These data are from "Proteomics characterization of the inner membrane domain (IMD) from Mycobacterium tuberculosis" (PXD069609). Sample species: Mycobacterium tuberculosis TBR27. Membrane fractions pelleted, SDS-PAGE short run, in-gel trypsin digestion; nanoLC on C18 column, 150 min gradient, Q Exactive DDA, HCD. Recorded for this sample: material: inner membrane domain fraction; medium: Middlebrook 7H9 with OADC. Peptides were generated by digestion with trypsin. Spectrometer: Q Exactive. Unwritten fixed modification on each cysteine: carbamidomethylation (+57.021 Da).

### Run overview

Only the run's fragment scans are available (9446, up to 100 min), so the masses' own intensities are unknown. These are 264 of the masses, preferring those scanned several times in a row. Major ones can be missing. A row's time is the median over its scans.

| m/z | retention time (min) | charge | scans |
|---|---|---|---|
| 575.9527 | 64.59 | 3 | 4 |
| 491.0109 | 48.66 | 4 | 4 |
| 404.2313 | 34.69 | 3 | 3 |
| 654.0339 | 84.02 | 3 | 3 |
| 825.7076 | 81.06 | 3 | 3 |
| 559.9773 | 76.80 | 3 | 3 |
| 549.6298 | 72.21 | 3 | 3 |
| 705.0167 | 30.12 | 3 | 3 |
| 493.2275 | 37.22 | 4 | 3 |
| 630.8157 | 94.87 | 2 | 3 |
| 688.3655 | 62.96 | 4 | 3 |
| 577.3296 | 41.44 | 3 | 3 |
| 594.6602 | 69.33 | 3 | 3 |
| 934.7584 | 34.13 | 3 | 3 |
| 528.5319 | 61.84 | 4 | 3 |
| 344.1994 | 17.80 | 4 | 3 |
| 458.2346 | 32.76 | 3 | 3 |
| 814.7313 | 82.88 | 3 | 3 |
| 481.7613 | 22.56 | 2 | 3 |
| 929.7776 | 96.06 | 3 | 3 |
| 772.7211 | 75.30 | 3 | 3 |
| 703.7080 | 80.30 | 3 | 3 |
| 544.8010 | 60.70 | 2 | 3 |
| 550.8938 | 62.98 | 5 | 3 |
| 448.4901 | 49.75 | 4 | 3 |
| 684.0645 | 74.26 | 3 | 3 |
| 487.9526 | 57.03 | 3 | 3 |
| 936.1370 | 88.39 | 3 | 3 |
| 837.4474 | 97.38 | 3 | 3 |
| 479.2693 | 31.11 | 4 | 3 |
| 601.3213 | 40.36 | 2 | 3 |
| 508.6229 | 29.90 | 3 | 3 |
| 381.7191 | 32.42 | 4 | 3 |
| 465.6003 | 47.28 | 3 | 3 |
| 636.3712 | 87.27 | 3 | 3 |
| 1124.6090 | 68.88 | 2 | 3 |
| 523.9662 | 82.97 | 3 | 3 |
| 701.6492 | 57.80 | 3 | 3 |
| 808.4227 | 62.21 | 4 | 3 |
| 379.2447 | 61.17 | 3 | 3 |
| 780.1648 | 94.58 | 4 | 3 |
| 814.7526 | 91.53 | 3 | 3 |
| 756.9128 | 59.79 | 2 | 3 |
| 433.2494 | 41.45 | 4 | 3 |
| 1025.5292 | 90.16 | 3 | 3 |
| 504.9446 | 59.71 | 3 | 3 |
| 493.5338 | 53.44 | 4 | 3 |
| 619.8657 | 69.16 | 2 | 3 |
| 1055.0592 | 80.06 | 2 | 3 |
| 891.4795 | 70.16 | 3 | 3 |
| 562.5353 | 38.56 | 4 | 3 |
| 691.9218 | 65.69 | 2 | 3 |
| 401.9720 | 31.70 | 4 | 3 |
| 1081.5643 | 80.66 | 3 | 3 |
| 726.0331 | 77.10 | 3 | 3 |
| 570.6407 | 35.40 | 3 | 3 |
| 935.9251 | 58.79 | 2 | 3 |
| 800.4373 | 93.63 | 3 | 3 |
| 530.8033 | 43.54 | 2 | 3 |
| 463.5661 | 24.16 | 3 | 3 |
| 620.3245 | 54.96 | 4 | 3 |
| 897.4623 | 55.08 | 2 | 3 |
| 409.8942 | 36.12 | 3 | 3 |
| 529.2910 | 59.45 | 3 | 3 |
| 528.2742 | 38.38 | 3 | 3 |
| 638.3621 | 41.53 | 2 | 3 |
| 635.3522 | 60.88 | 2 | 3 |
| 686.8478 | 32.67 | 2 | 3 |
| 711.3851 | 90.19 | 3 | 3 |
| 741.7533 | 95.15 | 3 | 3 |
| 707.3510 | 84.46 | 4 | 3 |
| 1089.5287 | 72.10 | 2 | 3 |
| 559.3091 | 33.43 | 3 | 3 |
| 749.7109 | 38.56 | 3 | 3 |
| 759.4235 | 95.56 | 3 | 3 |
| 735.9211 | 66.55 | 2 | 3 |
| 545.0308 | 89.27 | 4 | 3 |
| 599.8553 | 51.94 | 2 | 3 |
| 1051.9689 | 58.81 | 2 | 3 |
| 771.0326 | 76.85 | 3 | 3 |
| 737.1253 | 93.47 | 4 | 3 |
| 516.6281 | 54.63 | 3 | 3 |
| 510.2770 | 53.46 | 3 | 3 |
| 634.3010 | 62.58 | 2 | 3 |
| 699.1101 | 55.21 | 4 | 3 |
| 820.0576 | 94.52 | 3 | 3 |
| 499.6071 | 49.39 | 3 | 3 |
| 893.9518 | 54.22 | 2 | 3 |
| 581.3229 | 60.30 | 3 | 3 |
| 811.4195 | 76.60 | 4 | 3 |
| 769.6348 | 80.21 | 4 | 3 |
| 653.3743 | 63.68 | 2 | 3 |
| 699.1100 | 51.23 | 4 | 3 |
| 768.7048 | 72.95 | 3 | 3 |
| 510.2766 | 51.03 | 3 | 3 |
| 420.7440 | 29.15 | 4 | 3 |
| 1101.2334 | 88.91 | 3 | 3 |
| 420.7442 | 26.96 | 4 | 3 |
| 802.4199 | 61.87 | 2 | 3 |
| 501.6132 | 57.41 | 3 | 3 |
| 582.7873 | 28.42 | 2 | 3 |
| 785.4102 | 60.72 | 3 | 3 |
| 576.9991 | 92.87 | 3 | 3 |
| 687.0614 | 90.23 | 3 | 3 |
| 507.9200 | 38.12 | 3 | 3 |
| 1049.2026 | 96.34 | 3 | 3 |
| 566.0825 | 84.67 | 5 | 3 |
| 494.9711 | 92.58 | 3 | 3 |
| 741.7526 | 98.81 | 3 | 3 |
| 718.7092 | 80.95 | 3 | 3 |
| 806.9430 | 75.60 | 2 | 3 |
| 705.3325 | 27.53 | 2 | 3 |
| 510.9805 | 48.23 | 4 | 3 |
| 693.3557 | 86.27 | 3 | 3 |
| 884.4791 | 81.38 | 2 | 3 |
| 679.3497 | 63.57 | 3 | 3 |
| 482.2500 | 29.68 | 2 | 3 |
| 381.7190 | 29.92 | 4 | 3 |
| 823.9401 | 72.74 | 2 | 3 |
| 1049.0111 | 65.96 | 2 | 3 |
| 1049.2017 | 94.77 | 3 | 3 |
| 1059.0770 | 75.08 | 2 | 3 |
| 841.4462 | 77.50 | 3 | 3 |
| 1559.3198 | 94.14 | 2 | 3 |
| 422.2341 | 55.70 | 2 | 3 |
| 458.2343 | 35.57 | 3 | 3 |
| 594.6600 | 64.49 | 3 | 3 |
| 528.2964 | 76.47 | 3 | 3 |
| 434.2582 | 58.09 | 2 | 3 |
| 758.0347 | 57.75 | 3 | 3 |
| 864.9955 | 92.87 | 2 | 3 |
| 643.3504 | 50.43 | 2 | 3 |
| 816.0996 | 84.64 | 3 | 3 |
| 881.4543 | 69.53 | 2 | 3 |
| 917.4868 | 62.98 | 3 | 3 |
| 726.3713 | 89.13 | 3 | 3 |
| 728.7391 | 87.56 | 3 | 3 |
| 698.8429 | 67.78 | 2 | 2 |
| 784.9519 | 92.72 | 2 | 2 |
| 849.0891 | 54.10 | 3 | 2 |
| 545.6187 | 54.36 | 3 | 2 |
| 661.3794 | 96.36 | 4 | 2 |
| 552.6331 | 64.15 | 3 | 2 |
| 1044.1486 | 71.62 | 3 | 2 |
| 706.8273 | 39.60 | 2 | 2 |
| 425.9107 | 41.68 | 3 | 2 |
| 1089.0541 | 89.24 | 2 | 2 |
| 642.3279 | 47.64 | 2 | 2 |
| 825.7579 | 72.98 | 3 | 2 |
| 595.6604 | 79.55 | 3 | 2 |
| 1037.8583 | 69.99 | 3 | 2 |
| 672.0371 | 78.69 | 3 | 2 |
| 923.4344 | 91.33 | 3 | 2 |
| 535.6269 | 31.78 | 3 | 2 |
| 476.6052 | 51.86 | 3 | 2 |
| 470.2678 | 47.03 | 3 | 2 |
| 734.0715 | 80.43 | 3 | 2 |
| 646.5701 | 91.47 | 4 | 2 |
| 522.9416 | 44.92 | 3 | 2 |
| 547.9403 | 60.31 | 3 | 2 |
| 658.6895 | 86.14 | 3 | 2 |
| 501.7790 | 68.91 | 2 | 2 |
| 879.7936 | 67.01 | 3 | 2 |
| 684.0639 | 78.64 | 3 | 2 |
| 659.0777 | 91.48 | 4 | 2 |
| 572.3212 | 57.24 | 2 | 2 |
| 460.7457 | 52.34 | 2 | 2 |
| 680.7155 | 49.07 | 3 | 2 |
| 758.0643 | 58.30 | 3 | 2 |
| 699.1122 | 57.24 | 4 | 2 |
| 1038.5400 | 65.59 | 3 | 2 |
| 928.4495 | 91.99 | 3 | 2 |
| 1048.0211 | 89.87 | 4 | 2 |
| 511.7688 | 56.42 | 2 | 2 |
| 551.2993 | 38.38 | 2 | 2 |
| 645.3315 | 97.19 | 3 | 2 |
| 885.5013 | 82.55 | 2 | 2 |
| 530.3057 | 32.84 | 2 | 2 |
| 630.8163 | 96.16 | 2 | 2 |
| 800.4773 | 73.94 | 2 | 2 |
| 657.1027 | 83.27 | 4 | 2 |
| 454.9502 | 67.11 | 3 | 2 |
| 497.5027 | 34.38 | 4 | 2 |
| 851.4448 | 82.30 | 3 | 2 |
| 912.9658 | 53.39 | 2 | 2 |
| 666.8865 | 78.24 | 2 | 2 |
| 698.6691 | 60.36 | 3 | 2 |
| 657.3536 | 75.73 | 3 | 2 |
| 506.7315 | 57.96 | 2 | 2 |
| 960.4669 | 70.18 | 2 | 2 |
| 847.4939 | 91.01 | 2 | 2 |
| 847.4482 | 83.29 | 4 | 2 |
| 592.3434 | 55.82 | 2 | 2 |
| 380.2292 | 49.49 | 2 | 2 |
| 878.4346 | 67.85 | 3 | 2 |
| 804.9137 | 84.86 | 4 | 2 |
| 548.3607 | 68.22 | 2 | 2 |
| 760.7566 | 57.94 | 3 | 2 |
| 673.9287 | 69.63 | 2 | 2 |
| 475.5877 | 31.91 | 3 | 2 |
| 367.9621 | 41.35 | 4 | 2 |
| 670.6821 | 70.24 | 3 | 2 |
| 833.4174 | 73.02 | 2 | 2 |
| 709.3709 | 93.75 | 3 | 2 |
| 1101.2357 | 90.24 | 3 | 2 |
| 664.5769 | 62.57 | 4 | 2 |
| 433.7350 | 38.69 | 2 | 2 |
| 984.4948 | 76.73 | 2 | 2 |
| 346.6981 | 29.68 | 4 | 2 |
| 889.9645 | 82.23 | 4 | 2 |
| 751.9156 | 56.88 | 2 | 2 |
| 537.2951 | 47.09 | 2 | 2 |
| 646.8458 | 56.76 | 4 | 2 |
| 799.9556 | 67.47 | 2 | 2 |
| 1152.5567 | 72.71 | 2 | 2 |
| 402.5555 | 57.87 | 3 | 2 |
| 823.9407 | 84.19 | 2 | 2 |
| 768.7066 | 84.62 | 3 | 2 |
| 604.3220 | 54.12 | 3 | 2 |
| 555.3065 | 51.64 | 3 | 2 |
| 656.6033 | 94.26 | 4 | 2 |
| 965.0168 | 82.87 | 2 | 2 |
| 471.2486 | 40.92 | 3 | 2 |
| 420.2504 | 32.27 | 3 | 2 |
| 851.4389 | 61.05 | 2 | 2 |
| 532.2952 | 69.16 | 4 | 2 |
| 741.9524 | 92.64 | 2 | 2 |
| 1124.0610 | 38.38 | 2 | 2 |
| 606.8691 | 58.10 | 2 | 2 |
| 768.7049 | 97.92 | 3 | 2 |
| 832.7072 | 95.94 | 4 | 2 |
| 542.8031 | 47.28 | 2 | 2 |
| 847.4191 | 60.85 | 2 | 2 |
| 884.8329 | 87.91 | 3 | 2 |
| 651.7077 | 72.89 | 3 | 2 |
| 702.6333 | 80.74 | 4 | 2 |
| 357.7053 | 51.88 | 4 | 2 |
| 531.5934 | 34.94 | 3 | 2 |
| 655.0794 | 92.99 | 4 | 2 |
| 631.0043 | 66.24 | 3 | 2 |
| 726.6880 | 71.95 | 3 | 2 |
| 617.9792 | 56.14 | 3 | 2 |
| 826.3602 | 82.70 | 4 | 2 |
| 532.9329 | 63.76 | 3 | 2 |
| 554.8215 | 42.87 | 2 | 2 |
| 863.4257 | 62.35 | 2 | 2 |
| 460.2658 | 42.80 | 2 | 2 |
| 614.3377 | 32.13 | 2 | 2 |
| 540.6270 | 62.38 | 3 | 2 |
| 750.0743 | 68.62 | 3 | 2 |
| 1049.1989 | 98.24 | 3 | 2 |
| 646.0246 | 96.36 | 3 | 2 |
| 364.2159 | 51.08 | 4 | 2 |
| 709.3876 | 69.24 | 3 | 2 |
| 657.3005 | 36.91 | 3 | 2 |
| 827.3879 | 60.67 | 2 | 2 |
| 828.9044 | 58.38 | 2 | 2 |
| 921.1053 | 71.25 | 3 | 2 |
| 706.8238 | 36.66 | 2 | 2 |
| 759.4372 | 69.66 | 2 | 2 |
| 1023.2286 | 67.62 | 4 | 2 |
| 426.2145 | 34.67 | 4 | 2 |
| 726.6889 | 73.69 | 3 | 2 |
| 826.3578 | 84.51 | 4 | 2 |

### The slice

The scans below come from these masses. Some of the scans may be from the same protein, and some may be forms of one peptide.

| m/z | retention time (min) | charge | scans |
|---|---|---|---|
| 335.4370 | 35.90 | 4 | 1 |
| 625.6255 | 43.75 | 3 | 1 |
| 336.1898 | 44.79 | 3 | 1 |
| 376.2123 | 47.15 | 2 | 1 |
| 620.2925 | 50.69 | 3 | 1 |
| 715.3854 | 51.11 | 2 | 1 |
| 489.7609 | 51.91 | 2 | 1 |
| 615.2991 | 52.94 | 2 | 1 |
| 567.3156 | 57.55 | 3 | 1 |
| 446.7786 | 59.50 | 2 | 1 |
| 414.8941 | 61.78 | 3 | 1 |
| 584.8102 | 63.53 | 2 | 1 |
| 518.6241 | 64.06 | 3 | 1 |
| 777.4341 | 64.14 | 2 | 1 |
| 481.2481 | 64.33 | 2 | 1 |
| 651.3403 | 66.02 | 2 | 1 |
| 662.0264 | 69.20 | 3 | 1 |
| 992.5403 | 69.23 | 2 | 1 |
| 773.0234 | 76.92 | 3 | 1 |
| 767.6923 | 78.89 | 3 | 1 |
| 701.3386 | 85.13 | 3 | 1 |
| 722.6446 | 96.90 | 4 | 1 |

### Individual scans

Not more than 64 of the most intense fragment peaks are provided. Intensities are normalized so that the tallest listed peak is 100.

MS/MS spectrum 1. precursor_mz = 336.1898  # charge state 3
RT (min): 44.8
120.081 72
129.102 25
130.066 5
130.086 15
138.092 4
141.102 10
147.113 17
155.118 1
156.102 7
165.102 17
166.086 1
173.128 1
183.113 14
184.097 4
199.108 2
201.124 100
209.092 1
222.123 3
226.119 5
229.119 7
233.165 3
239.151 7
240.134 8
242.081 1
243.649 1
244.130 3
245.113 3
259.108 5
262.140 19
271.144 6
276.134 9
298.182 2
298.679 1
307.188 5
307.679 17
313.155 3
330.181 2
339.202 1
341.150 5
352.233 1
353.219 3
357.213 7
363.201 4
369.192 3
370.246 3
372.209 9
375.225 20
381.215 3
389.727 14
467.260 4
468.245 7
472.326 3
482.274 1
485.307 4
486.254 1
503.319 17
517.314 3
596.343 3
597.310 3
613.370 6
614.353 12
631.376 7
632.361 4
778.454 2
Ranked matches:
  DLFQKLDK (confidence 99%)
Fragment annotation:
| m/z | ion |
|---|---|
| 147.113 | y1 |
| 262.140 | y2 |
| 375.225 | y3 |
| 503.319 | y4 |
| 631.376 | y5 |
| 389.727 | y6 2+ |
| 229.119 | b2 |
| 129.102 | y1-H2O |
| 130.086 | y1-NH3 |
| 244.130 | y2-H2O |
| 245.113 | y2-NH3 |
| 357.213 | y3-H2O |
| 485.307 | y4-H2O |
| 243.649 | y4-NH3 2+ |
| 613.370 | y5-H2O |
| 307.188 | y5-H2O 2+ |
| 381.215 | y6-NH3 2+ |
| 201.124 | a2 |
| 276.134 | int FQ |
| 370.246 | int QKL |
| 517.314 | int LFQK |
| 120.081 | F immonium |

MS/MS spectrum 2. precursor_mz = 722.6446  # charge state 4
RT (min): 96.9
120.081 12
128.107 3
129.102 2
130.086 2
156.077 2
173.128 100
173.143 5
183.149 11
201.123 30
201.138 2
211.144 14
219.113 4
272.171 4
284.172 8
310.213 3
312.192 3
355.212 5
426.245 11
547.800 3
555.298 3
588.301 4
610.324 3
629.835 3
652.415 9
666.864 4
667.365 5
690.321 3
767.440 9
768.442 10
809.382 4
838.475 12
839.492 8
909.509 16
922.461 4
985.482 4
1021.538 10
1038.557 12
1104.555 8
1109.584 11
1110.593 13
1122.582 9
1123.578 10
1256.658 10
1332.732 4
Ranked matches:
  SIVNETLHDIVTPLVFAEAADLIAAHK (confidence 90%)
Fragment annotation:
| m/z | ion |
|---|---|
| 284.172 | y2 |
| 355.212 | y3 |
| 426.245 | y4 |
| 652.415 | y6 |
| 767.440 | y7 |
| 838.475 | y8 |
| 909.509 | y9 |
| 1038.557 | y10 |
| 1109.584 | y11 |
| 555.298 | y11 2+ |
| 1256.658 | y12 |
| 201.123 | b2 |
| 1122.582 | b10 |
| 129.102 | y1-H2O |
| 130.086 | y1-NH3 |
| 1021.538 | y10-NH3 |
| 1104.555 | b10-H2O |
| 173.128 | a2 |
| 183.149 | int PL-CO |
| 211.144 | int PL |
| 219.113 | int FA |
| 310.213 | int PLV |
| 312.192 | int TPL |
| 120.081 | F immonium |
| 839.492 | y8 M+1 |
| 1110.593 | y11 M+1 |
| 1123.578 | b10 M+1 |

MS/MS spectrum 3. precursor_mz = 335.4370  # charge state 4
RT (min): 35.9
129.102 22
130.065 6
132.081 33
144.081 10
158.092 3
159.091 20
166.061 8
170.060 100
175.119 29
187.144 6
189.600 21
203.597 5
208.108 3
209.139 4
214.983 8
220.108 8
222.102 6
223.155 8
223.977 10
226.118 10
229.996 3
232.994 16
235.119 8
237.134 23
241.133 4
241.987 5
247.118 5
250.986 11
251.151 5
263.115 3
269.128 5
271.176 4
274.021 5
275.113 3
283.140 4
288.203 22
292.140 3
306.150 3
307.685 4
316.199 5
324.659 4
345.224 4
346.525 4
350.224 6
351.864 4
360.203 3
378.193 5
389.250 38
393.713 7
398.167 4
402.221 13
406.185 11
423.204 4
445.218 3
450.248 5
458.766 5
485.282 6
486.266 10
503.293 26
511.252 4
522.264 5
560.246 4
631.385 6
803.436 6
Ranked matches:
  WVHIGDKNTIR (confidence 99%)
Fragment annotation:
| m/z | ion |
|---|---|
| 175.119 | y1 |
| 288.203 | y2 |
| 389.250 | y3 |
| 503.293 | y4 |
| 631.385 | y5 |
| 316.199 | y5 2+ |
| 803.436 | y7 |
| 402.221 | y7 2+ |
| 458.766 | y8 2+ |
| 351.864 | y9 3+ |
| 158.092 | y1-NH3 |
| 271.176 | y2-NH3 |
| 485.282 | y4-H2O |
| 486.266 | y4-NH3 |
| 307.685 | y5-NH3 2+ |
| 450.248 | y8-NH3 2+ |
| 423.204 | int HIGD |
| 159.091 | W immonium |

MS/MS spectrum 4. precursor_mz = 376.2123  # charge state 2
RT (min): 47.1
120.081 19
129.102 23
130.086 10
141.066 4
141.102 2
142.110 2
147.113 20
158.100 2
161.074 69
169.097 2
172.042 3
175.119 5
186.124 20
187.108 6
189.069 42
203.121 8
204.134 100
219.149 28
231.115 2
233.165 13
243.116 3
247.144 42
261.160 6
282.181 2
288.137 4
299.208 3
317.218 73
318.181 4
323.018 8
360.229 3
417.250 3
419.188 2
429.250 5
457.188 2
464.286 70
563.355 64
Ranked matches:
  GMVFLGK (confidence 99%)
Fragment annotation:
| m/z | ion |
|---|---|
| 147.113 | y1 |
| 204.134 | y2 |
| 317.218 | y3 |
| 464.286 | y4 |
| 563.355 | y5 |
| 282.181 | y5 2+ |
| 189.069 | b2 |
| 288.137 | b3 |
| 129.102 | y1-H2O |
| 130.086 | y1-NH3 |
| 186.124 | y2-H2O |
| 187.108 | y2-NH3 |
| 299.208 | y3-H2O |
| 161.074 | a2 |
| 203.121 | int MV-CO |
| 219.149 | int VF-CO |
| 231.115 | int MV |
| 233.165 | int FL-CO |
| 247.144 | int VF |
| 261.160 | int FL |
| 318.181 | int FLG |
| 360.229 | int VFL |
| 417.250 | int VFLG |
| 120.081 | F immonium |

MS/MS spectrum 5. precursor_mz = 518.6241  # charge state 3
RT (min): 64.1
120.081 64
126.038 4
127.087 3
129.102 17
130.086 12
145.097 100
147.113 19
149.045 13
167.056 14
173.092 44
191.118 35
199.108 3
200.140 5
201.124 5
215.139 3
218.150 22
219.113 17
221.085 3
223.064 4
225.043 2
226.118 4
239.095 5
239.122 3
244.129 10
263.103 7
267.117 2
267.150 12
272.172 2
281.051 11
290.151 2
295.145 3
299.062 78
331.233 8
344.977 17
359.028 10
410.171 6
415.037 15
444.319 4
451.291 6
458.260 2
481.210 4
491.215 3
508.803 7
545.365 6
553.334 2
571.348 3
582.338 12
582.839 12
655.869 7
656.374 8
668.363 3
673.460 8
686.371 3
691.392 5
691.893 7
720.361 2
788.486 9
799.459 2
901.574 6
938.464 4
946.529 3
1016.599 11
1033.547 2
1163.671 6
Ranked matches:
  TAAFFDLDKTIIAK (confidence 99%)
Fragment annotation:
| m/z | ion |
|---|---|
| 147.113 | y1 |
| 218.150 | y2 |
| 331.233 | y3 |
| 444.319 | y4 |
| 545.365 | y5 |
| 673.460 | y6 |
| 788.486 | y7 |
| 901.574 | y8 |
| 451.291 | y8 2+ |
| 1016.599 | y9 |
| 508.803 | y9 2+ |
| 1163.671 | y10 |
| 582.338 | y10 2+ |
| 655.869 | y11 2+ |
| 691.392 | y12 2+ |
| 173.092 | b2 |
| 244.129 | b3 |
| 129.102 | y1-H2O |
| 130.086 | y1-NH3 |
| 200.140 | y2-H2O |
| 201.124 | y2-NH3 |
| 226.118 | b3-H2O |
| 145.097 | a2 |
| 191.118 | int AF-CO |
| 215.139 | int TI |
| 219.113 | int AF |
| 263.103 | int FD |
| 267.150 | int FF-CO |
| 290.151 | int AAF |
| 295.145 | int FF |
| 410.171 | int FFD |
| 458.260 | int LDKT |
| 481.210 | int AFFD |
| 491.215 | int FDLD |
| 120.081 | F immonium |
| 582.839 | y10 2+ M+1 |
| 656.374 | y11 2+ M+1 |
| 691.893 | y12 2+ M+1 |

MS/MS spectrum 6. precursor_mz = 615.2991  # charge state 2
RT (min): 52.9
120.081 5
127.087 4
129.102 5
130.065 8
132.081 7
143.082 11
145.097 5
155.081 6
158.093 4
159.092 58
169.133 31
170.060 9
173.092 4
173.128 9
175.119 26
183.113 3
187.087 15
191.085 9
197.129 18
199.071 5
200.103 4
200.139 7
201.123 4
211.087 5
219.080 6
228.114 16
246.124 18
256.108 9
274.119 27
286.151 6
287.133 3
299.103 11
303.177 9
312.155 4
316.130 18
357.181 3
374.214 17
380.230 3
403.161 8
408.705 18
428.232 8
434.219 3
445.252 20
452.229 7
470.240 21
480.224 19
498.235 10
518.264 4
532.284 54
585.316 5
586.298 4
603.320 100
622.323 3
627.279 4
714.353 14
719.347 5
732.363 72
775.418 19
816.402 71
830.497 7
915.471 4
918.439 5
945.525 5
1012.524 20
Ranked matches:
  (-17.03)-QLSWEASAAQR (confidence 99%)
Fragment annotation:
| m/z | ion |
|---|---|
| 175.119 | y1 |
| 303.177 | y2 |
| 374.214 | y3 |
| 445.252 | y4 |
| 532.284 | y5 |
| 603.320 | y6 |
| 732.363 | y7 |
| 918.439 | y8 |
| 312.155 | b3 |
| 498.235 | b4 |
| 627.279 | b5 |
| 158.093 | y1-NH3 |
| 286.151 | y2-NH3 |
| 585.316 | y6-H2O |
| 586.298 | y6-NH3 |
| 714.353 | y7-H2O |
| 480.224 | b4-H2O |
| 197.129 | a2 |
| 470.240 | a4 |
| 143.082 | int AA |
| 173.128 | int LS-CO |
| 183.113 | int LS-H2O |
| 200.103 | int AQ |
| 201.123 | int LS |
| 246.124 | int SW-CO |
| 256.108 | int SW-H2O |
| 274.119 | int SW |
| 403.161 | int SWE |
| 159.092 | W immonium |
Another precursor seems to contribute: SMPVPDGLAGMR, 2+, precursor 615.80. Ions: b2 219.080, b3 316.130, y4 434.219, y7 719.347, y8 816.402, y9 915.471, y10 1012.524

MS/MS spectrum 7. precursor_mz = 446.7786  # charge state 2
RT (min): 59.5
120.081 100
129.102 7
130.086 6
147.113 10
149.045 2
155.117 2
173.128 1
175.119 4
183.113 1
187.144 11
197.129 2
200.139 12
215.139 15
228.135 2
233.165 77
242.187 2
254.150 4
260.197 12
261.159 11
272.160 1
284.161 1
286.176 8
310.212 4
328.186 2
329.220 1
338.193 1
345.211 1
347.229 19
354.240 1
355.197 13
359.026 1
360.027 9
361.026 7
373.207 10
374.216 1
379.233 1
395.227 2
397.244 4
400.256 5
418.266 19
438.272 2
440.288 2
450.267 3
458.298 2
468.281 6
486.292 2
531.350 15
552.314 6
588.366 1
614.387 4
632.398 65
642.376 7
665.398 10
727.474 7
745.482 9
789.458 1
Ranked matches:
  FLTLASLK (confidence 99%)
Fragment annotation:
| m/z | ion |
|---|---|
| 147.113 | y1 |
| 260.197 | y2 |
| 347.229 | y3 |
| 418.266 | y4 |
| 531.350 | y5 |
| 632.398 | y6 |
| 745.482 | y7 |
| 261.159 | b2 |
| 129.102 | y1-H2O |
| 130.086 | y1-NH3 |
| 242.187 | y2-H2O |
| 329.220 | y3-H2O |
| 400.256 | y4-H2O |
| 614.387 | y6-H2O |
| 727.474 | y7-H2O |
| 233.165 | a2 |
| 187.144 | int LT-CO |
| 197.129 | int LT-H2O |
| 215.139 | int LT |
| 254.150 | int LAS-H2O |
| 272.160 | int LAS |
| 286.176 | int TLA |
| 373.207 | int TLAS |
| 120.081 | F immonium |
| 374.216 | int TLAS M+1 |

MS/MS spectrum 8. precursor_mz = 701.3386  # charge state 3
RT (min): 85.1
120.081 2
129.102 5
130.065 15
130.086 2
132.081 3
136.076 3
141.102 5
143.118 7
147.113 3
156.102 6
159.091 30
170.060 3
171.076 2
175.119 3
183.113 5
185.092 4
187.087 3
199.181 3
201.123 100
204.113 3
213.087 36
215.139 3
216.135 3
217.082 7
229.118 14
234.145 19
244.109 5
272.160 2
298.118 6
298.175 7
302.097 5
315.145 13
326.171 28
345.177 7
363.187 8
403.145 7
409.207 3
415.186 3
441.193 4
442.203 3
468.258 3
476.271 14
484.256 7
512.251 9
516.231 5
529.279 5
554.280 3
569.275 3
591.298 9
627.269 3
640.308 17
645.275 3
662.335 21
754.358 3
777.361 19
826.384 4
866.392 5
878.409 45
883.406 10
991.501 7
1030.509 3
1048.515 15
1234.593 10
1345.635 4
Ranked matches:
  DIPDIWQWGITDADLESK (confidence 99%)
Fragment annotation:
| m/z | ion |
|---|---|
| 147.113 | y1 |
| 234.145 | y2 |
| 363.187 | y3 |
| 476.271 | y4 |
| 591.298 | y5 |
| 662.335 | y6 |
| 777.361 | y7 |
| 878.409 | y8 |
| 991.501 | y9 |
| 1048.515 | y10 |
| 1234.593 | y11 |
| 229.118 | b2 |
| 326.171 | b3 |
| 441.193 | b4 |
| 554.280 | b5 |
| 129.102 | y1-H2O |
| 130.086 | y1-NH3 |
| 216.135 | y2-H2O |
| 345.177 | y3-H2O |
| 1030.509 | y10-H2O |
| 1345.635 | y12-NH3 |
| 201.123 | a2 |
| 298.175 | a3 |
| 185.092 | int PD-CO |
| 213.087 | int PD |
| 215.139 | int IT |
| 217.082 | int TD |
| 244.109 | int WG |
| 272.160 | int GIT |
| 302.097 | int DAD |
| 315.145 | int WQ |
| 403.145 | int TDAD |
| 415.186 | int DADL |
| 512.251 | int PDIW |
| 640.308 | int PDIWQ |
| 826.384 | int PDIWQW |
| 159.091 | W immonium |

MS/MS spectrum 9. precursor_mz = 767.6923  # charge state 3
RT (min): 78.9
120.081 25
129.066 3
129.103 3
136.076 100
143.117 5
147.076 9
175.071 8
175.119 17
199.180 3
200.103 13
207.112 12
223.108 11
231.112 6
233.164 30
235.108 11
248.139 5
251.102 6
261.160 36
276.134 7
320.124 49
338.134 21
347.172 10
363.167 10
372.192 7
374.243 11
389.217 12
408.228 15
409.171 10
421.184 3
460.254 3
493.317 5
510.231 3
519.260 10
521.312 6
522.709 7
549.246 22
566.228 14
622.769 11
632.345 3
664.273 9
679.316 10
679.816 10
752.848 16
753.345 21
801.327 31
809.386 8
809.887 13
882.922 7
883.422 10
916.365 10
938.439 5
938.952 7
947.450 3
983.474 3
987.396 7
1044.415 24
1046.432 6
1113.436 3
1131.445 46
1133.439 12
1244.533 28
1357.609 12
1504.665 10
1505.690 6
Ranked matches:
  SSYAQFIFLLSGADHDQMDR (confidence 99%)
Fragment annotation:
| m/z | ion |
|---|---|
| 175.119 | y1 |
| 421.184 | y3 |
| 549.246 | y4 |
| 664.273 | y5 |
| 801.327 | y6 |
| 916.365 | y7 |
| 987.396 | y8 |
| 1044.415 | y9 |
| 522.709 | y9 2+ |
| 1131.445 | y10 |
| 566.228 | y10 2+ |
| 1244.533 | y11 |
| 622.769 | y11 2+ |
| 1357.609 | y12 |
| 679.316 | y12 2+ |
| 1504.665 | y13 |
| 752.848 | y13 2+ |
| 809.386 | y14 2+ |
| 882.922 | y15 2+ |
| 175.071 | b2 |
| 338.134 | b3 |
| 409.171 | b4 |
| 1113.436 | y10-H2O |
| 938.439 | y16-NH3 2+ |
| 320.124 | b3-H2O |
| 147.076 | a2 |
| 129.066 | int GA |
| 200.103 | int AQ |
| 207.112 | int YA-CO |
| 223.108 | int SY-CO |
| 233.164 | int FI-CO |
| 235.108 | int YA |
| 248.139 | int QF-CO |
| 251.102 | int SY |
| 261.160 | int FI |
| 276.134 | int QF |
| 347.172 | int AQF |
| 363.167 | int YAQ |
| 374.243 | int IFL |
| 389.217 | int QFI |
| 408.228 | int FIF |
| 460.254 | int AQFI |
| 510.231 | int YAQF |
| 521.312 | int FIFL |
| 120.081 | F immonium |
| 136.076 | Y immonium |
| 679.816 | y12 2+ M+1 |
| 753.345 | y13 2+ M+1 |
| 809.887 | y14 2+ M+1 |
| 883.422 | y15 2+ M+1 |
| 938.952 | y16-NH3 2+ M+1 |
| 1505.690 | y13 M+1 |

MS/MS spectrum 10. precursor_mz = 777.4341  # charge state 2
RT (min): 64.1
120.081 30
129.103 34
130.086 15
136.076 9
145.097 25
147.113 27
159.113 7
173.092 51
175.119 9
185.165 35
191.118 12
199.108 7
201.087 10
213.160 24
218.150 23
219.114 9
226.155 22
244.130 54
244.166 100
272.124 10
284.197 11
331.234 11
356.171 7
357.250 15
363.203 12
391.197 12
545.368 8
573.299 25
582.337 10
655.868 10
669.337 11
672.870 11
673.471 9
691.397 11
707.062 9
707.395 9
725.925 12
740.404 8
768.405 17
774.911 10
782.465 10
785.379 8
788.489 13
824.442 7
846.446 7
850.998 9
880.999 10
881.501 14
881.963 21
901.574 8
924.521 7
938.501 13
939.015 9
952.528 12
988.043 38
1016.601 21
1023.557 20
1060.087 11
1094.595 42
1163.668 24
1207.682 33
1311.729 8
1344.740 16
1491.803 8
The same neutral mass as scan 5, at another charge and at about the same time. Recurring here: scan 5's y5, y7, y8, y9, y10, y10 2+, y11 2+ and y12 2+.
Ranked matches:
  TAAFFDLDKTIIAK (confidence 99%)
Fragment annotation:
| m/z | ion |
|---|---|
| 147.113 | y1 |
| 218.150 | y2 |
| 331.234 | y3 |
| 545.368 | y5 |
| 788.489 | y7 |
| 901.574 | y8 |
| 1016.601 | y9 |
| 1163.668 | y10 |
| 582.337 | y10 2+ |
| 655.868 | y11 2+ |
| 691.397 | y12 2+ |
| 173.092 | b2 |
| 244.130 | b3 |
| 391.197 | b4 |
| 129.103 | y1-H2O |
| 130.086 | y1-NH3 |
| 145.097 | a2 |
| 363.203 | a4 |
| 120.081 | F immonium |
Another precursor seems to contribute: VLAEAFHIAASGRPGAVLVDIPK, 3+, precursor 777.78. Ions: b2 213.160, y2 244.166, b3 284.197, y3 357.250, b7 768.405, b8 881.501, b9 952.528, b10 1023.557

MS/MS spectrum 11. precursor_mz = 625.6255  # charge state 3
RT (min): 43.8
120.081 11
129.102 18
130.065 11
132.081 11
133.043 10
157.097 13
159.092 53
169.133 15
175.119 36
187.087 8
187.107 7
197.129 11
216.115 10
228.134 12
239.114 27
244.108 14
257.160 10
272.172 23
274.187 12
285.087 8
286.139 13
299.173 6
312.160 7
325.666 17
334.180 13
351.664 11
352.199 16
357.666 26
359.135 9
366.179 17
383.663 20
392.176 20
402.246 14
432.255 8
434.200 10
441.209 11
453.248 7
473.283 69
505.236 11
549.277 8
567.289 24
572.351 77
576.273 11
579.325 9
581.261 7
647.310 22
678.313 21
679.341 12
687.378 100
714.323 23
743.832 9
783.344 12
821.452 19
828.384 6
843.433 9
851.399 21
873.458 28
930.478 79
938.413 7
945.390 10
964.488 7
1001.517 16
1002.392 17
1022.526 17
Ranked matches:
  THLTNM(+15.99)CAGWDVAQVR (confidence 99%)
Fragment annotation:
| m/z | ion |
|---|---|
| 175.119 | y1 |
| 274.187 | y2 |
| 402.246 | y3 |
| 473.283 | y4 |
| 572.351 | y5 |
| 687.378 | y6 |
| 873.458 | y7 |
| 930.478 | y8 |
| 1001.517 | y9 |
| 239.114 | b2 |
| 352.199 | b3 |
| 453.248 | b4 |
| 567.289 | b5 |
| 714.323 | b6 |
| 357.666 | b6 2+ |
| 945.390 | b8 |
| 257.160 | y2-NH3 |
| 549.277 | b5-H2O |
| 938.413 | b9-CH4SO |
| 216.115 | int GW-CO |
| 228.134 | int QV |
| 244.108 | int GW |
| 286.139 | int DVA |
| 299.173 | int VAQ |
| 359.135 | int GWD |
| 133.043 | C(cam) immonium |
| 159.092 | W immonium |

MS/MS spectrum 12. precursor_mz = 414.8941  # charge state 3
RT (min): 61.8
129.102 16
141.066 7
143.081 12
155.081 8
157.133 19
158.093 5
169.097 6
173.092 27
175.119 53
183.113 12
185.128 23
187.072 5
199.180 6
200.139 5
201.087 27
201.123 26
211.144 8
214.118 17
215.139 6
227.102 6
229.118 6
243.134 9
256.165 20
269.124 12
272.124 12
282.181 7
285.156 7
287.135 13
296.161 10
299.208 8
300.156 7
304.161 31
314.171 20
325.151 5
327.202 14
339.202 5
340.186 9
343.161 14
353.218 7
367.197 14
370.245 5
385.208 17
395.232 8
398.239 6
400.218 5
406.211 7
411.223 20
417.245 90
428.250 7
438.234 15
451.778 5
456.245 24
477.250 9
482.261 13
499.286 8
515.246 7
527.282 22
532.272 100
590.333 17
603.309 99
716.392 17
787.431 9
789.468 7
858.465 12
Ranked matches:
  AELAAALADIER (confidence 99%)
Fragment annotation:
| m/z | ion |
|---|---|
| 175.119 | y1 |
| 304.161 | y2 |
| 417.245 | y3 |
| 532.272 | y4 |
| 603.309 | y5 |
| 716.392 | y6 |
| 787.431 | y7 |
| 858.465 | y8 |
| 201.087 | b2 |
| 314.171 | b3 |
| 385.208 | b4 |
| 456.245 | b5 |
| 527.282 | b6 |
| 158.093 | y1-NH3 |
| 287.135 | y2-NH3 |
| 400.218 | y3-NH3 |
| 515.246 | y4-NH3 |
| 296.161 | b3-H2O |
| 367.197 | b4-H2O |
| 438.234 | b5-H2O |
| 173.092 | a2 |
| 428.250 | a5 |
| 499.286 | a6 |
| 143.081 | int AA |
| 157.133 | int LA-CO |
| 185.128 | int LA |
| 187.072 | int AD |
| 201.123 | int DI-CO |
| 214.118 | int AAA |
| 215.139 | int EL-CO |
| 229.118 | int DI |
| 243.134 | int EL |
| 256.165 | int LAA |
| 300.156 | int LAD |
| 327.202 | int LAAA |

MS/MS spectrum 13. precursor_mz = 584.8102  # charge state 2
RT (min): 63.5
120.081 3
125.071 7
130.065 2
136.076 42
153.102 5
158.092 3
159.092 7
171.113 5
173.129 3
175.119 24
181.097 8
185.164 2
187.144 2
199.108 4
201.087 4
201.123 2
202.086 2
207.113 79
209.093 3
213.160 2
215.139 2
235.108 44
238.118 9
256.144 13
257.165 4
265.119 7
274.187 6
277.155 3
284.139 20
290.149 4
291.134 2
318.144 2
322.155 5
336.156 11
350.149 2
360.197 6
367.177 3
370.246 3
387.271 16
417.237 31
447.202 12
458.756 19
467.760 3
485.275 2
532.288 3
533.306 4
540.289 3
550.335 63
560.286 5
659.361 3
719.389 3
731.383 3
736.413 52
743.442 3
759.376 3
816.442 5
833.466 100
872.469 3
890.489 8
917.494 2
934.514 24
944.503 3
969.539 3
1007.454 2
Ranked matches:
  AYTPWYLVR (confidence 99%)
Fragment annotation:
| m/z | ion |
|---|---|
| 175.119 | y1 |
| 274.187 | y2 |
| 387.271 | y3 |
| 550.335 | y4 |
| 736.413 | y5 |
| 833.466 | y6 |
| 417.237 | y6 2+ |
| 934.514 | y7 |
| 467.760 | y7 2+ |
| 235.108 | b2 |
| 336.156 | b3 |
| 158.092 | y1-NH3 |
| 370.246 | y3-NH3 |
| 533.306 | y4-NH3 |
| 719.389 | y5-NH3 |
| 360.197 | y5-NH3 2+ |
| 816.442 | y6-NH3 |
| 917.494 | y7-NH3 |
| 458.756 | y7-H2O 2+ |
| 540.289 | y8-H2O 2+ |
| 318.144 | b3-H2O |
| 207.113 | a2 |
| 171.113 | int TP-CO |
| 181.097 | int TP-H2O |
| 185.164 | int LV-CO |
| 199.108 | int TP |
| 213.160 | int LV |
| 256.144 | int PW-CO |
| 265.119 | int YT |
| 277.155 | int YL |
| 284.139 | int PW |
| 322.155 | int WY-CO |
| 350.149 | int WY |
| 447.202 | int PWY |
| 560.286 | int PWYL |
| 659.361 | int PWYLV |
| 136.076 | Y immonium |
| 159.092 | W immonium |

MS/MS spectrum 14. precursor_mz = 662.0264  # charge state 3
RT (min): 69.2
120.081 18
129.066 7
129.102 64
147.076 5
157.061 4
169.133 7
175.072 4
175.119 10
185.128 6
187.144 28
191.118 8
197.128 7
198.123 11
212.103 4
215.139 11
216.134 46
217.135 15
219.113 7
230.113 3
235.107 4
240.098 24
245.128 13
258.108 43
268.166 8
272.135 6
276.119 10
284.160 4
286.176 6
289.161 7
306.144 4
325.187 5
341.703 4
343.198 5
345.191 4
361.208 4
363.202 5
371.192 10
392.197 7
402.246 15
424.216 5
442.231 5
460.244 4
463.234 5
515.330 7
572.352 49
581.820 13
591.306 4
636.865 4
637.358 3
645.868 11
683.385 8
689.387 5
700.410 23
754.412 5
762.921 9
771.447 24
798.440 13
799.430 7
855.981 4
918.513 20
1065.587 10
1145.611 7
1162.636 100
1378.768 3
Ranked matches:
  SSTLAFSKPFFAQGLLNR (confidence 99%)
Fragment annotation:
| m/z | ion |
|---|---|
| 175.119 | y1 |
| 289.161 | y2 |
| 402.246 | y3 |
| 515.330 | y4 |
| 572.352 | y5 |
| 700.410 | y6 |
| 771.447 | y7 |
| 918.513 | y8 |
| 1065.587 | y9 |
| 1162.636 | y10 |
| 581.820 | y10 2+ |
| 645.868 | y11 2+ |
| 689.387 | y12 2+ |
| 762.921 | y13 2+ |
| 798.440 | y14 2+ |
| 175.072 | b2 |
| 276.119 | b3 |
| 460.244 | b5 |
| 272.135 | y2-NH3 |
| 683.385 | y6-NH3 |
| 1145.611 | y10-NH3 |
| 637.358 | y11-NH3 2+ |
| 157.061 | b2-H2O |
| 258.108 | b3-H2O |
| 371.192 | b4-H2O |
| 442.231 | b5-H2O |
| 147.076 | a2 |
| 185.128 | int LA |
| 187.144 | int TL-CO |
| 191.118 | int AF-CO |
| 197.128 | int TL-H2O |
| 198.123 | int SK-H2O |
| 215.139 | int TL |
| 216.134 | int SK |
| 217.135 | int PF-CO |
| 219.113 | int AF |
| 235.107 | int FS |
| 245.128 | int PF |
| 268.166 | int TLA-H2O |
| 286.176 | int TLA |
| 306.144 | int AFS |
| 345.191 | int FSK-H2O |
| 363.202 | int FSK |
| 392.197 | int PFF |
| 463.234 | int PFFA |
| 120.081 | F immonium |

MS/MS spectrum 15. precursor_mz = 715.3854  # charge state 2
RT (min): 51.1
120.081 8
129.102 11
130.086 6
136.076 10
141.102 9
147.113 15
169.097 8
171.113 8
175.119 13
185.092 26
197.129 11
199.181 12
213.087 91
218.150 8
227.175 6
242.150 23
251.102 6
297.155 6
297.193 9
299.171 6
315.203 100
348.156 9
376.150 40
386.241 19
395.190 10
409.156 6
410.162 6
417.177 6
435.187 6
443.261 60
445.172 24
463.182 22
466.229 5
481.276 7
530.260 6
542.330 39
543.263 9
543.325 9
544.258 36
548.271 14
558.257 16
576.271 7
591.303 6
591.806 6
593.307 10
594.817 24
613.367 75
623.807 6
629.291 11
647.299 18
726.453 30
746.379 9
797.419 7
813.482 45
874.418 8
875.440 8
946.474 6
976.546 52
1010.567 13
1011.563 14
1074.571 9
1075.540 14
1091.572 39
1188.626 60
Ranked matches:
  GAIPDYSIAVGAPAK (confidence 99%)
Fragment annotation:
| m/z | ion |
|---|---|
| 147.113 | y1 |
| 218.150 | y2 |
| 315.203 | y3 |
| 386.241 | y4 |
| 443.261 | y5 |
| 542.330 | y6 |
| 613.367 | y7 |
| 726.453 | y8 |
| 813.482 | y9 |
| 976.546 | y10 |
| 1091.572 | y11 |
| 1188.626 | y12 |
| 594.817 | y12 2+ |
| 242.150 | b3 |
| 129.102 | y1-H2O |
| 130.086 | y1-NH3 |
| 297.193 | y3-H2O |
| 141.102 | int AP-CO |
| 169.097 | int AP |
| 171.113 | int AV |
| 185.092 | int PD-CO |
| 213.087 | int PD |
| 251.102 | int YS |
| 297.155 | int GAPA |
| 299.171 | int AVGA |
| 376.150 | int PDY |
| 463.182 | int PDYS |
| 576.271 | int PDYSI |
| 647.299 | int PDYSIA |
| 136.076 | Y immonium |
| 543.325 | y6 M+1 |

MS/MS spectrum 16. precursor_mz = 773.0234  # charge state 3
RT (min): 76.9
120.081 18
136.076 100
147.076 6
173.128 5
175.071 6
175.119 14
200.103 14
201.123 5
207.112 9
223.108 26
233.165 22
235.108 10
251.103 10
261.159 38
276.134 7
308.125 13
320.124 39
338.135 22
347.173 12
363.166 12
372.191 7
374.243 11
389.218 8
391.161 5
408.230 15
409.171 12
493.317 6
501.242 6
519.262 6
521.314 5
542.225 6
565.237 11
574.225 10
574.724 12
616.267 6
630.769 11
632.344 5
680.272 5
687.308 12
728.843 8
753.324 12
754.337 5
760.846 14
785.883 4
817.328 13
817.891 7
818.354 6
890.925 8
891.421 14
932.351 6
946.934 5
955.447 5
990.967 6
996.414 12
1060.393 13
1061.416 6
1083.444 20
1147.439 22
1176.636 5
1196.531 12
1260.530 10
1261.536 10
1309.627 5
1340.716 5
Against scan 9, this peptide measures about 15.99 Da heavier. Shared peaks include that scan's b2, b3, b4 and y1. Shifted by that mass: scan 9's y4 to 565.237, y5 to 680.272, y6 to 817.328, y7 to 932.351, y9 to 1060.393.
Ranked matches:
  SSYAQFIFLLSGADHDQM(+15.99)DR (confidence 99%)
Fragment annotation:
| m/z | ion |
|---|---|
| 175.119 | y1 |
| 565.237 | y4 |
| 680.272 | y5 |
| 817.328 | y6 |
| 932.351 | y7 |
| 1060.393 | y9 |
| 1147.439 | y10 |
| 574.225 | y10 2+ |
| 1260.530 | y11 |
| 630.769 | y11 2+ |
| 687.308 | y12 2+ |
| 760.846 | y13 2+ |
| 890.925 | y15 2+ |
| 175.071 | b2 |
| 338.135 | b3 |
| 409.171 | b4 |
| 501.242 | y4-CH4SO |
| 616.267 | y5-CH4SO |
| 753.324 | y6-CH4SO |
| 996.414 | y9-CH4SO |
| 1083.444 | y10-CH4SO |
| 542.225 | y10-CH4SO 2+ |
| 1196.531 | y11-CH4SO |
| 1309.627 | y12-CH4SO |
| 728.843 | y13-CH4SO 2+ |
| 320.124 | b3-H2O |
| 391.161 | b4-H2O |
| 147.076 | a2 |
| 173.128 | int LS-CO |
| 200.103 | int AQ |
| 201.123 | int LS |
| 207.112 | int YA-CO |
| 223.108 | int SY-CO |
| 233.165 | int FI-CO |
| 235.108 | int YA |
| 251.103 | int SY |
| 261.159 | int FI |
| 276.134 | int QF |
| 347.173 | int AQF |
| 363.166 | int YAQ |
| 374.243 | int IFL |
| 389.218 | int QFI |
| 408.230 | int FIF |
| 521.314 | int FIFL |
| 120.081 | F immonium |
| 136.076 | Y immonium |
| 574.724 | y10 2+ M+1 |
| 754.337 | y6-CH4SO M+1 |
| 891.421 | y15 2+ M+1 |
| 1261.536 | y11 M+1 |

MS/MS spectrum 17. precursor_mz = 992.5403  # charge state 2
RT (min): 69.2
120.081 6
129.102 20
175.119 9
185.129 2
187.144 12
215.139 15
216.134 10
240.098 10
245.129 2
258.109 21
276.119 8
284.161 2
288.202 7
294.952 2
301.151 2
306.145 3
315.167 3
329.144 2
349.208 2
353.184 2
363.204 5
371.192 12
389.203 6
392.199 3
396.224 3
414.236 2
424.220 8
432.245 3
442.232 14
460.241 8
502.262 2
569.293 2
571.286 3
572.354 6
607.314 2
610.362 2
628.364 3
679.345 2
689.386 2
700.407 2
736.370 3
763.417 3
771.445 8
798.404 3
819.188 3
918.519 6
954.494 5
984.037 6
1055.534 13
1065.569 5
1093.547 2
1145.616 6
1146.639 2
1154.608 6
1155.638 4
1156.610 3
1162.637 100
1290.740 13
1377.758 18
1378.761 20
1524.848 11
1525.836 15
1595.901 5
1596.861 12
The same neutral mass as scan 14, in a different charge state and at about the same time. The peaks in common include scan 14's y1, y5, y6, y7, y8, y9, y10 and y12 2+.
Ranked matches:
  SSTLAFSKPFFAQGLLNR (confidence 99%)
Fragment annotation:
| m/z | ion |
|---|---|
| 175.119 | y1 |
| 572.354 | y5 |
| 700.407 | y6 |
| 771.445 | y7 |
| 918.519 | y8 |
| 1065.569 | y9 |
| 1162.637 | y10 |
| 1290.740 | y11 |
| 1377.758 | y12 |
| 689.386 | y12 2+ |
| 1524.848 | y13 |
| 1595.901 | y14 |
| 276.119 | b3 |
| 389.203 | b4 |
| 460.241 | b5 |
| 607.314 | b6 |
| 1145.616 | y10-NH3 |
| 258.109 | b3-H2O |
| 371.192 | b4-H2O |
| 442.232 | b5-H2O |
| 432.245 | a5 |
| 984.037 | precursor-NH3 2+ |
| 185.129 | int LA |
| 187.144 | int TL-CO |
| 215.139 | int TL |
| 216.134 | int SK |
| 245.129 | int PF |
| 306.145 | int AFS |
| 363.204 | int FSK |
| 392.199 | int PFF |
| 120.081 | F immonium |
| 1146.639 | y10-NH3 M+1 |
| 1378.761 | y12 M+1 |
| 1525.836 | y13 M+1 |

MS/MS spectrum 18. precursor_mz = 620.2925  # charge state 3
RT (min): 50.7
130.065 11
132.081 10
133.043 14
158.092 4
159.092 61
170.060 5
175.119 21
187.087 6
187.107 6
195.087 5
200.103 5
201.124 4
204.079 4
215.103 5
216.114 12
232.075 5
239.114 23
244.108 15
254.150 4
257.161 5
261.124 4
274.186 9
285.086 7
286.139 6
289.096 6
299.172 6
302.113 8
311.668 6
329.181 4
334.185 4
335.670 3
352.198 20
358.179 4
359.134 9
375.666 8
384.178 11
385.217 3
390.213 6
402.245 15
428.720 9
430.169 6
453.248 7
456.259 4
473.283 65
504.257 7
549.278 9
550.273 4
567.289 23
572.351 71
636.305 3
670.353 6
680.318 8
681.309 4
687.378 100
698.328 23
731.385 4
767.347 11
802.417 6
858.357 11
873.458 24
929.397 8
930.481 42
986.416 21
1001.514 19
Relative to scan 11, this peptide measures about 16.00 Da lighter. Recurring here: scan 11's y2, y3, y4, y5, y6, y7, y8 and y9. Moved by the same mass: that scan's b6 to 698.328, b8 to 929.397.
Ranked matches:
  THLTNMCAGWDVAQVR (confidence 99%)
Fragment annotation:
| m/z | ion |
|---|---|
| 175.119 | y1 |
| 274.186 | y2 |
| 402.245 | y3 |
| 473.283 | y4 |
| 572.351 | y5 |
| 687.378 | y6 |
| 873.458 | y7 |
| 930.481 | y8 |
| 1001.514 | y9 |
| 239.114 | b2 |
| 352.198 | b3 |
| 453.248 | b4 |
| 567.289 | b5 |
| 698.328 | b6 |
| 858.357 | b7 |
| 929.397 | b8 |
| 986.416 | b9 |
| 158.092 | y1-NH3 |
| 257.161 | y2-NH3 |
| 385.217 | y3-NH3 |
| 456.259 | y4-NH3 |
| 670.353 | y6-NH3 |
| 428.720 | y7-NH3 2+ |
| 334.185 | b3-H2O |
| 549.278 | b5-H2O |
| 680.318 | b6-H2O |
| 681.309 | b6-NH3 |
| 187.107 | int DV-CO |
| 200.103 | int AQ |
| 204.079 | int CA-CO |
| 215.103 | int DV |
| 216.114 | int GW-CO |
| 232.075 | int CA |
| 244.108 | int GW |
| 286.139 | int DVA |
| 289.096 | int CAG |
| 299.172 | int VAQ |
| 302.113 | int WD |
| 359.134 | int GWD |
| 430.169 | int AGWD |
| 133.043 | C(cam) immonium |
| 159.092 | W immonium |
| 550.273 | b5-H2O M+1 |
Another precursor seems to contribute: ATVGEVGNAEQANINWGK, 3+, precursor 619.98. Ions: b4 329.181, y3 390.213, y4 504.257, y6 731.385, y7 802.417

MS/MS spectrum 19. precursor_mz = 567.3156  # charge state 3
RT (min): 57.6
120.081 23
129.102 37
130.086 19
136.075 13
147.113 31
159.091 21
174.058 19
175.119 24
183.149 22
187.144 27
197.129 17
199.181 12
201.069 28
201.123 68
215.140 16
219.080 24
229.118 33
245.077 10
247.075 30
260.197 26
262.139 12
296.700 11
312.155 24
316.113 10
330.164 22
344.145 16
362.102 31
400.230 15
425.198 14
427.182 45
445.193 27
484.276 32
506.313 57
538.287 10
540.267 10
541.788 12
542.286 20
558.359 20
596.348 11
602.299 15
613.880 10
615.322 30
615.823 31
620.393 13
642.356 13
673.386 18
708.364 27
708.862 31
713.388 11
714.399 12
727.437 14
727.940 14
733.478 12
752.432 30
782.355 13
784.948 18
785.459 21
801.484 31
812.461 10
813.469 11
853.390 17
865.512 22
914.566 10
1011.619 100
Ranked matches:
  MDDITLPIKDQGIIK (confidence 99%)
Fragment annotation:
| m/z | ion |
|---|---|
| 147.113 | y1 |
| 260.197 | y2 |
| 187.144 | y3 2+ |
| 558.359 | y5 |
| 673.386 | y6 |
| 801.484 | y7 |
| 914.566 | y8 |
| 1011.619 | y9 |
| 506.313 | y9 2+ |
| 727.437 | y13 2+ |
| 784.948 | y14 2+ |
| 247.075 | b2 |
| 362.102 | b3 |
| 129.102 | y1-H2O |
| 130.086 | y1-NH3 |
| 219.080 | a2 |
| 312.155 | int DIT-H2O |
| 330.164 | int DIT |
| 344.145 | int DDI |
| 445.193 | int DDIT |
| 727.940 | y13 2+ M+1 |
| 785.459 | y14 2+ M+1 |

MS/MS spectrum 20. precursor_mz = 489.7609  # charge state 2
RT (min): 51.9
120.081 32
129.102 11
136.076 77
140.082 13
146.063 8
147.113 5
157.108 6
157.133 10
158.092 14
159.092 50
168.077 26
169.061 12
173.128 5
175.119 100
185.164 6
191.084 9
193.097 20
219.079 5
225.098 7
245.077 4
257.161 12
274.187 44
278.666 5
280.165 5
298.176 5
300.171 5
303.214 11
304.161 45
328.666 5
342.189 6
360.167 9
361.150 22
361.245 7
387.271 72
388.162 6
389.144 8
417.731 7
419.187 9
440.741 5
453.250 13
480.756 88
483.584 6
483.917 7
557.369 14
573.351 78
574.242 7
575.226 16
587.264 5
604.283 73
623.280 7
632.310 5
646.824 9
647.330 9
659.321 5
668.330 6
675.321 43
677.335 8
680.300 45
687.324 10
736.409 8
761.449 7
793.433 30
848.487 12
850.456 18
Ranked matches:
  QGGYWLVR (confidence 99%)
Fragment annotation:
| m/z | ion |
|---|---|
| 175.119 | y1 |
| 274.187 | y2 |
| 387.271 | y3 |
| 573.351 | y4 |
| 736.409 | y5 |
| 793.433 | y6 |
| 850.456 | y7 |
| 157.108 | y1-H2O |
| 257.161 | y2-NH3 |
| 278.666 | y4-NH3 2+ |
| 168.077 | b2-H2O |
| 169.061 | b2-NH3 |
| 225.098 | b3-H2O |
| 388.162 | b4-H2O |
| 389.144 | b4-NH3 |
| 574.242 | b5-H2O |
| 575.226 | b5-NH3 |
| 687.324 | b6-H2O |
| 158.092 | a2 |
| 480.756 | precursor-H2O 2+ |
| 300.171 | int WL |
| 136.076 | Y immonium |
| 159.092 | W immonium |

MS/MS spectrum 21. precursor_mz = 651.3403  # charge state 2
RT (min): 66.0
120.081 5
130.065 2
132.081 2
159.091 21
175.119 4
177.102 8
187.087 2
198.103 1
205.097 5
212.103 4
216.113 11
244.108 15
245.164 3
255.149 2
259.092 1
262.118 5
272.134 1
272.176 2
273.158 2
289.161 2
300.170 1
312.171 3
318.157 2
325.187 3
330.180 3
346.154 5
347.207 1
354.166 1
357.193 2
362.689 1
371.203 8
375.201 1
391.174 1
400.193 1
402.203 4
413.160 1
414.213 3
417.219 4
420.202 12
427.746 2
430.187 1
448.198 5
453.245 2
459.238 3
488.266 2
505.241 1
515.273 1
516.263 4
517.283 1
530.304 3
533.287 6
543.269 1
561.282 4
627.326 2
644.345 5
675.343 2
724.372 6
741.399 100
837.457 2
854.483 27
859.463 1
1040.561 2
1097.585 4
Ranked matches:
  GFGWLPNIQNR (confidence 99%)
Fragment annotation:
| m/z | ion |
|---|---|
| 175.119 | y1 |
| 289.161 | y2 |
| 417.219 | y3 |
| 530.304 | y4 |
| 644.345 | y5 |
| 741.399 | y6 |
| 371.203 | y6 2+ |
| 854.483 | y7 |
| 427.746 | y7 2+ |
| 1040.561 | y8 |
| 1097.585 | y9 |
| 205.097 | b2 |
| 262.118 | b3 |
| 448.198 | b4 |
| 561.282 | b5 |
| 272.134 | y2-NH3 |
| 400.193 | y3-NH3 |
| 627.326 | y5-NH3 |
| 724.372 | y6-NH3 |
| 362.689 | y6-NH3 2+ |
| 837.457 | y7-NH3 |
| 187.087 | b2-H2O |
| 244.108 | b3-H2O |
| 430.187 | b4-H2O |
| 543.269 | b5-H2O |
| 177.102 | a2 |
| 420.202 | a4 |
| 533.287 | a5 |
| 212.103 | int PN |
| 272.176 | int WL-CO |
| 300.170 | int WL |
| 325.187 | int LPN |
| 357.193 | int GWL |
| 391.174 | int FGW |
| 453.245 | int PNIQ |
| 120.081 | F immonium |
| 159.091 | W immonium |

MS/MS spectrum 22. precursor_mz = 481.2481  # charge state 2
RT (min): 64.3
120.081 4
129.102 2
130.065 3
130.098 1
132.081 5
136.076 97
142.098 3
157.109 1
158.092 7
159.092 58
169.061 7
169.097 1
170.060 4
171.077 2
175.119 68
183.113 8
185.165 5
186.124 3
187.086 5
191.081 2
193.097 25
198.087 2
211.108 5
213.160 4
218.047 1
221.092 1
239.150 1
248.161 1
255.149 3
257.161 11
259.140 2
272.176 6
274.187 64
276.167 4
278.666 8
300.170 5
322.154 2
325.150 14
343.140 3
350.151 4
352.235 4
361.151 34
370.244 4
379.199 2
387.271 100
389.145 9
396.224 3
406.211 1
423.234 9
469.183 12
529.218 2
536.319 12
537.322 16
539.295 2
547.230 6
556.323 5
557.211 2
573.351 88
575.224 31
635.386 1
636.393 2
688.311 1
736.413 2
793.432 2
Against scan 20, the neutral mass is about 17.03 Da lighter. Recurring here: scan 20's y1, y2, y3, y4, y5 and y6.
Ranked matches:
  (-17.03)-QGGYWLVR (confidence 99%)
Fragment annotation:
| m/z | ion |
|---|---|
| 175.119 | y1 |
| 274.187 | y2 |
| 387.271 | y3 |
| 573.351 | y4 |
| 736.413 | y5 |
| 793.432 | y6 |
| 169.061 | b2 |
| 389.145 | b4 |
| 575.224 | b5 |
| 688.311 | b6 |
| 157.109 | y1-H2O |
| 158.092 | y1-NH3 |
| 257.161 | y2-NH3 |
| 370.244 | y3-NH3 |
| 556.323 | y4-NH3 |
| 278.666 | y4-NH3 2+ |
| 557.211 | b5-H2O |
| 198.087 | a3 |
| 361.151 | a4 |
| 547.230 | a5 |
| 185.165 | int LV-CO |
| 193.097 | int GY-CO |
| 213.160 | int LV |
| 221.092 | int GY |
| 272.176 | int WL-CO |
| 300.170 | int WL |
| 322.154 | int YW-CO |
| 350.151 | int YW |
| 136.076 | Y immonium |
| 159.092 | W immonium |

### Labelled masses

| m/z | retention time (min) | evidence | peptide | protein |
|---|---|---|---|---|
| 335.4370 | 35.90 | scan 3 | WVHIGDKNTIR | Rv3034c |
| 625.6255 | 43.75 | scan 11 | THLTNM(+15.99)CAGWDVAQVR | Rv3661 |
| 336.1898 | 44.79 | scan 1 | DLFQKLDK | Methyltransferase (A0AB73YU52) |
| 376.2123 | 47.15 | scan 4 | GMVFLGK | Rv3034c |
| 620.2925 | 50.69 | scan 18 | THLTNMCAGWDVAQVR | Rv3661 |
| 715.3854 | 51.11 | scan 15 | GAIPDYSIAVGAPAK | Rv3034c |
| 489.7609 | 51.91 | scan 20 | QGGYWLVR | Methyltransferase (A0AB73YU52) |
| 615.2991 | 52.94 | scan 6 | (-17.03)-QLSWEASAAQR | Rv3034c |
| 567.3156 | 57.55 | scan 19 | MDDITLPIKDQGIIK | Rv3034c |
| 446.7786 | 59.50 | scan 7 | FLTLASLK | Rv3034c |
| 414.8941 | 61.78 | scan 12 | AELAAALADIER | Rv3034c |
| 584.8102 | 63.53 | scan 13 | AYTPWYLVR | Rv3034c |
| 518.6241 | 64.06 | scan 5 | TAAFFDLDKTIIAK | Rv3661 |
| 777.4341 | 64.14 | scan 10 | TAAFFDLDKTIIAK | Rv3661 |
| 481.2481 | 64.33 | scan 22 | (-17.03)-QGGYWLVR | Methyltransferase (A0AB73YU52) |
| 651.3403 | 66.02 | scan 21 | GFGWLPNIQNR | Methyltransferase (A0AB73YU52) |
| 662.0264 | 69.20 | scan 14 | SSTLAFSKPFFAQGLLNR | Rv3661 |
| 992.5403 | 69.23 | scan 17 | SSTLAFSKPFFAQGLLNR | Rv3661 |
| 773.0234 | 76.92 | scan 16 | SSYAQFIFLLSGADHDQM(+15.99)DR | Rv3661 |
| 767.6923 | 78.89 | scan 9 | SSYAQFIFLLSGADHDQMDR | Rv3661 |
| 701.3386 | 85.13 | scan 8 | DIPDIWQWGITDADLESK | Methyltransferase (A0AB73YU52) |
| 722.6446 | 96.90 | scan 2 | SIVNETLHDIVTPLVFAEAADLIAAHK | Rv3661 |

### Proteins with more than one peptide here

- Scans 1, 8, 20, 21 and 22: 4 peptides of Methyltransferase (DSJ38_18675, A0AB73YU52). These scans cover residues 8-15, 169-176, 187-204 and 220-230 of its 237 residues.
- Scans 2, 5, 9, 10, 11, 14, 16, 17 and 18: 5 peptides of Probable phosphatase Rv3661 (Rv3661, P9WGJ1). These scans cover residues 26-57, 63-82 and 85-127 of its 287 residues.
- Scans 3, 4, 6, 7, 12, 13, 15 and 19: 8 peptides of Probable acetyltransferase Rv3034c (Rv3034c, O53281). These scans cover residues 81-88, 95-103, 121-127, 145-155, 202-216, 253-267 and 273-295 of its 300 residues.